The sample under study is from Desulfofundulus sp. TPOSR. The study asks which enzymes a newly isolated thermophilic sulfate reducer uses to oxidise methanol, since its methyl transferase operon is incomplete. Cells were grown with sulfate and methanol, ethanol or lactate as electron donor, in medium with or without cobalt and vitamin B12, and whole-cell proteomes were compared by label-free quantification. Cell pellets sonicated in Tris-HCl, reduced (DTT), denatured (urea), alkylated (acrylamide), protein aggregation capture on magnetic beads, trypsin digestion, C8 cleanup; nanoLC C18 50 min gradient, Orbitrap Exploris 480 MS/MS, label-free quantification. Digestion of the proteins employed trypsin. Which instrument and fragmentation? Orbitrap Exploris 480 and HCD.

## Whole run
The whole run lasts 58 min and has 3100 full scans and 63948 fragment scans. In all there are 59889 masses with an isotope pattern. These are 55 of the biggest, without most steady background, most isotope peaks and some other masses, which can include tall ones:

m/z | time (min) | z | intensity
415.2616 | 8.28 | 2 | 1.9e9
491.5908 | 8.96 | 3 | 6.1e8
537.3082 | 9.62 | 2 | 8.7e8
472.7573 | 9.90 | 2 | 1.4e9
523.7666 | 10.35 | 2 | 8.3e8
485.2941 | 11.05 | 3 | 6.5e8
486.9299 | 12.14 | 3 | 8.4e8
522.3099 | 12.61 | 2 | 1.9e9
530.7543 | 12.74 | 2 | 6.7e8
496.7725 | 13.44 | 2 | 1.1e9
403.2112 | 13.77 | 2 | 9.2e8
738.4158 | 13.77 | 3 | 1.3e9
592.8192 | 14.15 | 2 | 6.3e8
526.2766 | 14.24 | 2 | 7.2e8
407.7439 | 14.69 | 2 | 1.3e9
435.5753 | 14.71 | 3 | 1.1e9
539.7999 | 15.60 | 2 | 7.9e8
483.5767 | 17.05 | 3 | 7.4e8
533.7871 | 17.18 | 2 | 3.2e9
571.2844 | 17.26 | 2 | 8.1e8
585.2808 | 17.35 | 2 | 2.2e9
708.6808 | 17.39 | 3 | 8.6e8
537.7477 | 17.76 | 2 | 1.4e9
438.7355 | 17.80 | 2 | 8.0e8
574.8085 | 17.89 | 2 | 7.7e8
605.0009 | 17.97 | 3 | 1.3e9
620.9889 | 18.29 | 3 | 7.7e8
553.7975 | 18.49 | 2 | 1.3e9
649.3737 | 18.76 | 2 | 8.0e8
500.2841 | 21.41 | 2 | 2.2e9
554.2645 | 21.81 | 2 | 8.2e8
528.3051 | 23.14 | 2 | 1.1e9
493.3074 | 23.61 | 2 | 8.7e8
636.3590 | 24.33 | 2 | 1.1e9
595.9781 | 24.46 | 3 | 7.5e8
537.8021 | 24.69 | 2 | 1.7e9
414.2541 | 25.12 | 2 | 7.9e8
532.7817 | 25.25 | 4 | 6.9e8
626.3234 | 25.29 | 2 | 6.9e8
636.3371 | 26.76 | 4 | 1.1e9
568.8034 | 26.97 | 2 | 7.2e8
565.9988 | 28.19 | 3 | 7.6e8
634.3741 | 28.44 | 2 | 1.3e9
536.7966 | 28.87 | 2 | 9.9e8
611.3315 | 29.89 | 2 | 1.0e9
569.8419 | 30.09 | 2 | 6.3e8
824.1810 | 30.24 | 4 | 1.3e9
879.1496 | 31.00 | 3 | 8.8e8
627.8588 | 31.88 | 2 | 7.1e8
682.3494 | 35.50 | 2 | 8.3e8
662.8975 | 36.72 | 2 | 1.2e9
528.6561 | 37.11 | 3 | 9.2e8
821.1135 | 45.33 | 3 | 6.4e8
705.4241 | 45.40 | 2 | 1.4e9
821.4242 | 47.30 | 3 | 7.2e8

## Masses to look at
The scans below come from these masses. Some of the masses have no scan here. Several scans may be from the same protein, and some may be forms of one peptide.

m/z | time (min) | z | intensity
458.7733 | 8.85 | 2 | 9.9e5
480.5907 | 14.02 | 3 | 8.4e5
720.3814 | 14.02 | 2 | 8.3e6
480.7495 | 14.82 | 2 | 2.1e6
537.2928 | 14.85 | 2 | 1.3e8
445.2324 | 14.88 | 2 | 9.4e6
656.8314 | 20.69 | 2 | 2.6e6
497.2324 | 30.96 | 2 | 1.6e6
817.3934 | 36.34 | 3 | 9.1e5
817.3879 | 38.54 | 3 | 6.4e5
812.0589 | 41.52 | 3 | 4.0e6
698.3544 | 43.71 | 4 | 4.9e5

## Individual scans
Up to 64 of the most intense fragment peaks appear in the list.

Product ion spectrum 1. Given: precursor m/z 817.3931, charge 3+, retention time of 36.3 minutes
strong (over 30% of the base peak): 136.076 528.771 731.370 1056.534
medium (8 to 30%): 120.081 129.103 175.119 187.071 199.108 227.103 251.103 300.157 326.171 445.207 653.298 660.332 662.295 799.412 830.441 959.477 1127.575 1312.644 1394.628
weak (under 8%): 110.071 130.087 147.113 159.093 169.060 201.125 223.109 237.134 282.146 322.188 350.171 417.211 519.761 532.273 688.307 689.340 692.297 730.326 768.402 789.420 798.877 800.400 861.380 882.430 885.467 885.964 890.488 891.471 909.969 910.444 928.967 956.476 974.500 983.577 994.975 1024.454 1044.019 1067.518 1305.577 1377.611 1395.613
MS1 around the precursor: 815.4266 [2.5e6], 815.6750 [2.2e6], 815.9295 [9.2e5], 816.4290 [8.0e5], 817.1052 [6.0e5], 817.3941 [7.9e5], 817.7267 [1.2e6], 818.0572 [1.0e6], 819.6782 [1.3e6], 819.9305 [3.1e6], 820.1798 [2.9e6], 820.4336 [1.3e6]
Assignments: {"175.12": "y_1 +R", "532.27": "y_4 +ELD", "660.33": "y_5 +Q", "731.37": "y_6 +A", "830.44": "y_7 +V", "959.48": "y_8 +E", "1056.53": "y_9 +P", "528.77": "y_9++", "1127.58": "y_10 +A", "1312.64": "y_12 +NA", "798.88": "y_14++ +HF", "928.97": "y_16++ +IM(ox)", "187.07": "b_2 +EG", "300.16": "b_3 +L", "662.30": "b_11++", "1394.63": "b_12 +A", "1024.45": "b_18++", "519.76": "y_9-H2O++", "169.06": "b_2-H2O", "282.15": "b_3-H2O", "445.21": "b_4-H2O", "689.34": "b_6-H2O", "1305.58": "b_11-H2O", "653.30": "b_11-H2O++", "1377.61": "b_12-NH3", "199.11": "int PE-CO", "227.10": "int PE", "326.17": "int PEV", "110.07": "imm. H", "120.08": "imm. F", "136.08": "imm. Y"}
Best hit: EGLYMIM(ox)HFNAAPEVAQELDR
Conf.: 90%
Other contenders: EGLYM(ox)IMHFNAAPEVAQELDR - 10%
Same sequence; the site is what is uncertain.

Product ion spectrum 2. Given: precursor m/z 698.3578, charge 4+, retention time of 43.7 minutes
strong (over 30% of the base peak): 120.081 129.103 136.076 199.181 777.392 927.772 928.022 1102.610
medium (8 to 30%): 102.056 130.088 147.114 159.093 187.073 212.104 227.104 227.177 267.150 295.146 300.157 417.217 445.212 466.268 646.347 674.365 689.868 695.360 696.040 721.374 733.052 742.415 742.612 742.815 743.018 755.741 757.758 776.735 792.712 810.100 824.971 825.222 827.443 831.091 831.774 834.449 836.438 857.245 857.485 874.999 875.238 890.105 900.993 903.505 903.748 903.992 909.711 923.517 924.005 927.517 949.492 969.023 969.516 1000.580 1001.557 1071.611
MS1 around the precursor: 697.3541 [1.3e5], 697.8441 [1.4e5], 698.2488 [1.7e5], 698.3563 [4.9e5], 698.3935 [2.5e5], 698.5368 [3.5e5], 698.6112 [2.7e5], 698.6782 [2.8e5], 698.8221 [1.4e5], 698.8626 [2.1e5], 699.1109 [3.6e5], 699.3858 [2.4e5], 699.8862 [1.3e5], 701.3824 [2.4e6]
Relative to scan 1, this peptide measures about 340.24 Da heavier. The peaks in common include that scan's b_2 and b_3. Shifted by that mass: scan 1's y_5 to 1000.58 (y_8 here), y_6 to 1071.61 (y_9 here).
Assignments: {"147.11": "y_1 +K", "1000.58": "y_8", "1071.61": "y_9 +A", "466.27": "y_12+++ +PEV", "969.02": "y_17++", "646.35": "y_17+++", "695.36": "y_18+++ +M(ox)", "733.05": "y_19+++ +I", "776.74": "y_20+++ +M", "831.09": "y_21+++ +Y", "187.07": "b_2 +EG", "300.16": "b_3 +L", "129.10": "y_1-H2O", "130.09": "y_1-NH3", "445.21": "b_4-H2O", "102.06": "a_1", "120.08": "imm. F", "136.08": "imm. Y", "969.52": "y_17++ isotope"}
Best hit: EGLYMIM(ox)HFNAAPEVAQELDRVLK
Conf.: 55%
Other contenders: EGLYM(ox)IMHFNAAPEVAQELDRVLK - 35%
Same sequence; the site is what is uncertain.

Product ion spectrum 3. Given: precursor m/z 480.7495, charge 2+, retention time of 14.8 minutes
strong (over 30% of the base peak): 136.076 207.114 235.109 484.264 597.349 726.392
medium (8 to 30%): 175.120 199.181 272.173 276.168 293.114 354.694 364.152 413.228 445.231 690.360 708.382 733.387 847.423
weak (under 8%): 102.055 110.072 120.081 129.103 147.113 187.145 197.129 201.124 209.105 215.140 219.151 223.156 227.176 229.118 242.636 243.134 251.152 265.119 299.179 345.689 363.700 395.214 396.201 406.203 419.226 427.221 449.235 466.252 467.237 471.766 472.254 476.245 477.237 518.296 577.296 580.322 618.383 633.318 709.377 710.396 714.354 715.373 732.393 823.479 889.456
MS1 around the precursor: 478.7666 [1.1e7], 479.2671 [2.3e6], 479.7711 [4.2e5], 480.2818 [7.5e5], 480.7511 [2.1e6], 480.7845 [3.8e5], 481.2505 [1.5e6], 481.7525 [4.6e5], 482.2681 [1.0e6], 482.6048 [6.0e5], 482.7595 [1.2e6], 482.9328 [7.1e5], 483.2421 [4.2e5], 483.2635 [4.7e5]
Assignments: {"175.12": "y_1 +R", "276.17": "y_2 +T", "413.23": "y_3 +H", "484.26": "y_4 +A", "242.64": "y_4++", "597.35": "y_5 +I", "299.18": "y_5++", "726.39": "y_6 +E", "363.70": "y_6++", "889.46": "y_7 +Y", "445.23": "y_7++", "235.11": "b_2 +AY", "364.15": "b_3 +E", "477.24": "b_4 +I", "395.21": "y_3-H2O", "396.20": "y_3-NH3", "466.25": "y_4-H2O", "467.24": "y_4-NH3", "580.32": "y_5-NH3", "708.38": "y_6-H2O", "354.69": "y_6-H2O++", "207.11": "a_2", "209.11": "int AH", "215.14": "int EI-CO", "243.13": "int EI", "265.12": "int YE-CO", "293.11": "int YE", "102.06": "imm. E", "110.07": "imm. H", "136.08": "imm. Y"}
Best hit: AYEIAHTR
Conf.: 99%

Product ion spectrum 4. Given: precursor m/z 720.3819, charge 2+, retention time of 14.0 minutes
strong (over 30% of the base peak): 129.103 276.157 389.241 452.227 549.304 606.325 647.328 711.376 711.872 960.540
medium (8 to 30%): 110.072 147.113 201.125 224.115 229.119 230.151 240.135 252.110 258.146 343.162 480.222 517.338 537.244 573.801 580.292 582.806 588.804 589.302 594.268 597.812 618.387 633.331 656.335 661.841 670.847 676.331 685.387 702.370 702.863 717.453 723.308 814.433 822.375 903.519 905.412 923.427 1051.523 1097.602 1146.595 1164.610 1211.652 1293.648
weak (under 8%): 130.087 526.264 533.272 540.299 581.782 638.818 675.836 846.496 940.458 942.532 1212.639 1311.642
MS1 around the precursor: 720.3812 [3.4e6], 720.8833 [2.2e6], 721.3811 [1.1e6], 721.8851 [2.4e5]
Assignments: {"147.11": "y_1 +K", "276.16": "y_2 +E", "389.24": "y_3 +L", "517.34": "y_4 +K", "618.39": "y_5 +T", "717.45": "y_6 +V", "846.50": "y_7 +E", "903.52": "y_8 +G", "960.54": "y_9 +G", "1097.60": "y_10 +H", "549.30": "y_10++", "1211.65": "y_11 +N", "606.33": "y_11++", "670.85": "y_12++ +E", "229.12": "b_2 +VE", "343.16": "b_3 +N", "480.22": "b_4 +H", "537.24": "b_5 +G", "594.27": "b_6 +G", "723.31": "b_7 +E", "822.38": "b_8 +V", "923.43": "b_9 +T", "1051.52": "b_10 +K", "526.26": "b_10++", "1164.61": "b_11 +L", "582.81": "b_11++", "1293.65": "b_12 +E", "647.33": "b_12++", "129.10": "y_1-H2O", "130.09": "y_1-NH3", "258.15": "y_2-H2O", "942.53": "y_9-H2O", "540.30": "y_10-H2O++", "597.81": "y_11-NH3++", "661.84": "y_12-H2O++", "905.41": "b_9-H2O", "1146.60": "b_11-H2O", "573.80": "b_11-H2O++", "638.82": "b_12-NH3++", "201.13": "a_2", "452.23": "a_4", "711.38": "precursor-H2O++", "711.87": "precursor-NH3++", "224.12": "int NH-CO", "230.15": "int TK", "252.11": "int NH", "110.07": "imm. H"}
Best hit: VENHGGEVTKLEK
Conf.: 99%

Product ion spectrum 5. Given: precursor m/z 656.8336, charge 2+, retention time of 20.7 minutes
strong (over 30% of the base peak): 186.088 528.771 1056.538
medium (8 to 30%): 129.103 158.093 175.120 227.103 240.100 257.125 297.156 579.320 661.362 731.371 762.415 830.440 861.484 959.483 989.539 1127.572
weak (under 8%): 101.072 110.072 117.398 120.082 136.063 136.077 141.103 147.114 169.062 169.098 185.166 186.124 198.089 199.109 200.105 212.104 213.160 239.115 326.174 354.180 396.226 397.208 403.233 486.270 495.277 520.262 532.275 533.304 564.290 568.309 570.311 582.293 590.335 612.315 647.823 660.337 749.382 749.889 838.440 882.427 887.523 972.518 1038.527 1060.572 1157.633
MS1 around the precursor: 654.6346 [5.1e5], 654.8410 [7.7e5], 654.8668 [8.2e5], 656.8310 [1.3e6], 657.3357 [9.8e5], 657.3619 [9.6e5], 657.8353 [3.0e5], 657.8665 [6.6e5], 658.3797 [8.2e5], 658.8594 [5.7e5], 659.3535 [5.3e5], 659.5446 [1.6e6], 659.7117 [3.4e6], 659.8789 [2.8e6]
Compared with scan 1, this peptide measures about 1137.50 Da lighter. Shared peaks include scan 1's y_4, y_5, y_6, y_7, y_8, y_9, y_9++ and y_10. Shifted by that mass: that scan's b_12 to 257.13 (b_3 here).
Assignments: {"175.12": "y_1 +R", "403.23": "y_3 +LD", "532.28": "y_4 +E", "660.34": "y_5 +Q", "731.37": "y_6 +A", "830.44": "y_7 +V", "959.48": "y_8 +E", "1056.54": "y_9 +P", "528.77": "y_9++", "1127.57": "y_10 +A", "564.29": "y_10++", "186.09": "b_2 +NA", "257.13": "b_3 +A", "354.18": "b_4 +P", "582.29": "b_6 +EV", "1038.53": "y_9-H2O", "520.26": "y_9-NH3++", "169.06": "b_2-NH3", "239.12": "b_3-H2O", "240.10": "b_3-NH3", "158.09": "a_2", "647.82": "precursor-H2O++", "141.10": "int AP-CO", "169.10": "int AP", "199.11": "int PE-CO", "200.11": "int AQ", "227.10": "int PE", "326.17": "int PEV", "397.21": "int APEV", "101.07": "imm. Q"}
Best hit: NAAPEVAQELDR
Conf.: 99%

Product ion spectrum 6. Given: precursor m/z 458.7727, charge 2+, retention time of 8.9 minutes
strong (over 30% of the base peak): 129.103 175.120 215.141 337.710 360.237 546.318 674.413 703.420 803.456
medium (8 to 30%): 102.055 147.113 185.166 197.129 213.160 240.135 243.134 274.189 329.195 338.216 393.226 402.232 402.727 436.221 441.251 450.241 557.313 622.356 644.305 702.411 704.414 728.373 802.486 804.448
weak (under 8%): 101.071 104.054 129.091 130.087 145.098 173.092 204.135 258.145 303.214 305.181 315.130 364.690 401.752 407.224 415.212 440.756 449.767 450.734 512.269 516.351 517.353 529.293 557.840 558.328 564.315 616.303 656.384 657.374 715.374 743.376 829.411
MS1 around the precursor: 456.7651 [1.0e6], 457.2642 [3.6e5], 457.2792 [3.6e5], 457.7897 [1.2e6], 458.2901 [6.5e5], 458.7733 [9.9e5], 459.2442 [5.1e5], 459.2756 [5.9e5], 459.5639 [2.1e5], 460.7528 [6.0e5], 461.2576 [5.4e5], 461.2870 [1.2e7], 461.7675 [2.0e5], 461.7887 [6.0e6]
Assignments: {"175.12": "y_1 +R", "303.21": "y_2 +K", "360.24": "y_3 +G", "546.32": "y_4 +W", "674.41": "y_5 +K", "337.71": "y_5++", "803.46": "y_6 +E", "402.23": "y_6++", "243.13": "b_2 +LE", "557.31": "b_4 +KW", "529.29": "y_4-NH3", "329.20": "y_5-NH3++", "393.23": "y_6-H2O++", "215.14": "a_2", "449.77": "precursor-H2O++", "240.14": "int EK-H2O", "258.15": "int EK", "102.06": "imm. E"}
Best hit: LEKWGKR
Conf.: 99%

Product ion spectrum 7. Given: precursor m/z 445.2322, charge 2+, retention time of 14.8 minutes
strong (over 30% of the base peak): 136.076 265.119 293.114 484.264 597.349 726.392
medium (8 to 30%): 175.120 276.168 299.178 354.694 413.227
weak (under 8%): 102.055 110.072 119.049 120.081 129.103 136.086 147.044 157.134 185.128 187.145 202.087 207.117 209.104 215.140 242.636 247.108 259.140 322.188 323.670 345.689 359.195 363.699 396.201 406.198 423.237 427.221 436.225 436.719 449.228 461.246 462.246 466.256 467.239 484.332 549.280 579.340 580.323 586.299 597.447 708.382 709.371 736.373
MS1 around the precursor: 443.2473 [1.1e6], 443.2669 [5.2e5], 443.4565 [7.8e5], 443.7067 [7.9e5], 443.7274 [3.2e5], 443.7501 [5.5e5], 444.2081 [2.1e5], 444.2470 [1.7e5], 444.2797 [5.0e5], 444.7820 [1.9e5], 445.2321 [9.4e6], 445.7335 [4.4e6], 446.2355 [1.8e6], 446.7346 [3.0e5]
Compared with scan 3, the neutral mass is about 71.03 Da lighter. Shared peaks include scan 3's y_2, y_3, y_4, y_4++, y_5, y_5++, y_6 and y_6++. Moved by the same mass: scan 3's b_3 to 293.11 (b_2 here), b_4 to 406.20 (b_3 here).
Assignments: {"175.12": "y_1 +R", "276.17": "y_2 +T", "413.23": "y_3 +H", "484.26": "y_4 +A", "242.64": "y_4++", "597.35": "y_5 +I", "299.18": "y_5++", "726.39": "y_6 +E", "363.70": "y_6++", "293.11": "b_2 +YE", "406.20": "b_3 +I", "259.14": "y_2-NH3", "396.20": "y_3-NH3", "466.26": "y_4-H2O", "467.24": "y_4-NH3", "579.34": "y_5-H2O", "580.32": "y_5-NH3", "708.38": "y_6-H2O", "709.37": "y_6-NH3", "354.69": "y_6-H2O++", "265.12": "a_2", "436.23": "precursor-H2O++", "436.72": "precursor-NH3++", "157.13": "int IA-CO", "185.13": "int IA", "209.10": "int AH", "322.19": "int IAH", "423.24": "int IAHT", "102.06": "imm. E", "110.07": "imm. H", "136.08": "imm. Y"}
Best hit: YEIAHTR
Conf.: 99%

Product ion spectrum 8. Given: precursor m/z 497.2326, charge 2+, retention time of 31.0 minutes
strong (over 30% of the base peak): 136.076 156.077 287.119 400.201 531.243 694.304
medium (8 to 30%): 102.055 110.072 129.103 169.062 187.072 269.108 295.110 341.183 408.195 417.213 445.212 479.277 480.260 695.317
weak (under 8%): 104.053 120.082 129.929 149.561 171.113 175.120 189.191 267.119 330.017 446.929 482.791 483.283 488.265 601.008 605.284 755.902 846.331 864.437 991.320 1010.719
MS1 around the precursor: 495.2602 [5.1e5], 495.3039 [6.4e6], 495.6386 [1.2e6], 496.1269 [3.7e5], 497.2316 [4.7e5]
Assignments: {"156.08": "y_1 +H", "287.12": "y_2 +M", "400.20": "y_3 +I", "531.24": "y_4 +M", "694.30": "y_5 +Y", "187.07": "b_2 +EG", "269.11": "y_2-H2O", "169.06": "b_2-H2O", "445.21": "b_4-H2O", "102.06": "a_1", "171.11": "int GL", "267.12": "int YM-CO", "295.11": "int YM", "408.20": "int LYM", "104.05": "imm. M", "110.07": "imm. H", "136.08": "imm. Y"}
Best hit: EGLYMIMH
Conf.: 99%

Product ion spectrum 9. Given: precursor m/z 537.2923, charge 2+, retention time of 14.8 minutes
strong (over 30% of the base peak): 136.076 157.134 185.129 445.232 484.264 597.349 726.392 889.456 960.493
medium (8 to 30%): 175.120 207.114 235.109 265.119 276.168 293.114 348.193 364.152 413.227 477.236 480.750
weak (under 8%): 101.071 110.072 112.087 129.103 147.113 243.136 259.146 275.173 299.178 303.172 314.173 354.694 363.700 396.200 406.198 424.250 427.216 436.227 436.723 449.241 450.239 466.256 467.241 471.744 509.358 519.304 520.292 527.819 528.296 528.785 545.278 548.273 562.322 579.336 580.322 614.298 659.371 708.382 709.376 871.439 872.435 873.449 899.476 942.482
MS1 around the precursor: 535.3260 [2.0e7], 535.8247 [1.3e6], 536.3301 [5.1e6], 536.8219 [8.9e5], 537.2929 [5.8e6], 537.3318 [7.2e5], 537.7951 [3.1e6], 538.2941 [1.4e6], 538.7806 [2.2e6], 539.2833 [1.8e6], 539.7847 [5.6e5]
Compared with scan 3, the neutral mass is about 113.09 Da heavier. The peaks in common include that scan's y_3, y_4, y_5, y_5++, y_6, y_6++, y_7 and y_7++. Moved by the same mass: scan 3's b_2 to 348.19 (b_3 here), b_3 to 477.24 (b_4 here).
Assignments: {"175.12": "y_1 +R", "276.17": "y_2 +T", "413.23": "y_3 +H", "484.26": "y_4 +A", "597.35": "y_5 +I", "299.18": "y_5++", "726.39": "y_6 +E", "363.70": "y_6++", "889.46": "y_7 +Y", "445.23": "y_7++", "960.49": "y_8 +A", "480.75": "y_8++", "185.13": "b_2 +LA", "348.19": "b_3 +Y", "477.24": "b_4 +E", "450.24": "b_8++", "396.20": "y_3-NH3", "466.26": "y_4-H2O", "467.24": "y_4-NH3", "579.34": "y_5-H2O", "580.32": "y_5-NH3", "708.38": "y_6-H2O", "354.69": "y_6-H2O++", "871.44": "y_7-H2O", "872.44": "y_7-NH3", "436.23": "y_7-H2O++", "436.72": "y_7-NH3++", "942.48": "y_8-H2O", "471.74": "y_8-H2O++", "157.13": "a_2", "449.24": "a_4", "528.79": "precursor-NH3++", "207.11": "int AY-CO", "235.11": "int AY", "243.14": "int EI", "265.12": "int YE-CO", "293.11": "int YE", "314.17": "int EIA", "364.15": "int AYE", "406.20": "int YEI", "110.07": "imm. H", "112.09": "imm. R-NH3", "136.08": "imm. Y"}
Best hit: LAYEIAHTR
Conf.: 99%

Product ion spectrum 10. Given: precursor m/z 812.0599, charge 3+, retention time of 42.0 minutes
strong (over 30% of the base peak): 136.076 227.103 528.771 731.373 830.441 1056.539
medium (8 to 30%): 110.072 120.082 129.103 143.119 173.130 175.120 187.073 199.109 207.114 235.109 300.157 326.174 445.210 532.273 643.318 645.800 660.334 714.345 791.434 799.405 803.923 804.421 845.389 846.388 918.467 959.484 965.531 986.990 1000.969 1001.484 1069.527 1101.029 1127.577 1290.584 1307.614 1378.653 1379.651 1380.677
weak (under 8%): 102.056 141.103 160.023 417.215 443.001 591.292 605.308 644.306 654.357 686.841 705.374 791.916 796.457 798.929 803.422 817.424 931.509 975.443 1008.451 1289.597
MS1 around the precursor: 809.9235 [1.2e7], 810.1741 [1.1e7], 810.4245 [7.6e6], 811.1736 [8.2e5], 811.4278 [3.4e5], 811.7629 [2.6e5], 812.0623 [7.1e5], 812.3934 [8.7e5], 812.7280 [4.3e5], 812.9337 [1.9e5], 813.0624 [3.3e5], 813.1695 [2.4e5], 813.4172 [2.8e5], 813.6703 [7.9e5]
Compared with scan 1, the neutral mass is about 16.00 Da lighter. The peaks in common include that scan's y_4, y_5, y_6, y_7, y_8, y_9, y_9++ and y_10.
Assignments: {"175.12": "y_1 +R", "532.27": "y_4 +ELD", "660.33": "y_5 +Q", "731.37": "y_6 +A", "830.44": "y_7 +V", "959.48": "y_8 +E", "1056.54": "y_9 +P", "528.77": "y_9++", "1127.58": "y_10 +A", "187.07": "b_2 +EG", "300.16": "b_3 +L", "975.44": "b_8", "714.35": "y_6-NH3", "591.29": "y_11-NH3++", "445.21": "b_4-H2O", "1289.60": "b_11-H2O", "102.06": "a_1", "199.11": "int PE-CO", "227.10": "int PE", "326.17": "int PEV", "110.07": "imm. H", "120.08": "imm. F", "136.08": "imm. Y"}
Best hit: EGLYMIMHFNAAPEVAQELDR
Conf.: 99%

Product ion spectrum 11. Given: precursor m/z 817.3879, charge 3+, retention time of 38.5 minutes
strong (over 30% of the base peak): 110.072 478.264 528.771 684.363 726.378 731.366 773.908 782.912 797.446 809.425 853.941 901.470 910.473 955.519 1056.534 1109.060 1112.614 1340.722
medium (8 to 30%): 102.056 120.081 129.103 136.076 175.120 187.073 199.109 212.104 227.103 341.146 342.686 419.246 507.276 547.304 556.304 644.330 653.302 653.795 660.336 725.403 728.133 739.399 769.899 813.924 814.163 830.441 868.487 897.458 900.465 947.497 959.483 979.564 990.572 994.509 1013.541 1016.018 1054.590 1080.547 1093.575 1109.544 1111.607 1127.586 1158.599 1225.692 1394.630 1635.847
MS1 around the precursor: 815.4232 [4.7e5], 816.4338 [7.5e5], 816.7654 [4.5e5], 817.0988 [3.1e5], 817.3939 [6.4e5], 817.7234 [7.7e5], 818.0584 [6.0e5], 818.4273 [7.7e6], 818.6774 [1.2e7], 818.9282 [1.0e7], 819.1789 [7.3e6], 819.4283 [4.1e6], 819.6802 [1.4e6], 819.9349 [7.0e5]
The same precursor as scan 1, but 2 min later. A modification may sit on another residue here, which would move the fragments between the two sites. Recurring here: that scan's y_1, y_5, y_6, y_7, y_8, y_9, y_9++ and y_10.
Assignments: {"175.12": "y_1 +R", "660.34": "y_5", "731.37": "y_6 +A", "830.44": "y_7 +V", "959.48": "y_8 +E", "1056.53": "y_9 +P", "528.77": "y_9++", "1127.59": "y_10 +A", "187.07": "b_2 +EG", "1394.63": "b_12", "653.30": "b_11-H2O++", "653.80": "b_11-NH3++", "102.06": "a_1", "110.07": "imm. H", "120.08": "imm. F", "136.08": "imm. Y"}
Best hit: EGLYM(ox)IMHFNAAPEVAQELDR
Conf.: 60%
Other contenders: EGLYMIM(ox)HFNAAPEVAQELDR - 25%
Same sequence; the site is what is uncertain.

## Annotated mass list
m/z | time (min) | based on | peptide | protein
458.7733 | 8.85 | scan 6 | LEKWGKR | rpsF
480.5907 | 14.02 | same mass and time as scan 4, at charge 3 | VENHGGEVTKLEK | rpsF
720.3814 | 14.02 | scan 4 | VENHGGEVTKLEK | rpsF
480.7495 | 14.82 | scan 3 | AYEIAHTR | rpsF
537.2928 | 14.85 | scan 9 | LAYEIAHTR | rpsF
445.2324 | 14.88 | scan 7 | YEIAHTR | rpsF
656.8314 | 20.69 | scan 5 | NAAPEVAQELDR | rpsF
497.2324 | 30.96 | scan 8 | EGLYMIMH | rpsF
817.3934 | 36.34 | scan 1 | EGLYMIM(ox)HFNAAPEVAQELDR (site uncertain) | rpsF
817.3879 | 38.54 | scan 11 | EGLYM(ox)IMHFNAAPEVAQELDR (site uncertain) | rpsF
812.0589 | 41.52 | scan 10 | EGLYMIMHFNAAPEVAQELDR | rpsF
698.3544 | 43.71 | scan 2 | EGLYMIM(ox)HFNAAPEVAQELDRVLK (site uncertain) | rpsF

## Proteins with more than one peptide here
- Scans 1, 2, 3, 4, 5, 6, 7, 8, 9, 10 and 11: 9 peptides of Small ribosomal subunit protein bS6 (rpsF, A0A1M6D3X8, Desulfofundulus thermosubterraneus). These scans cover residues 30-46 and 48-80 of its 95 residues.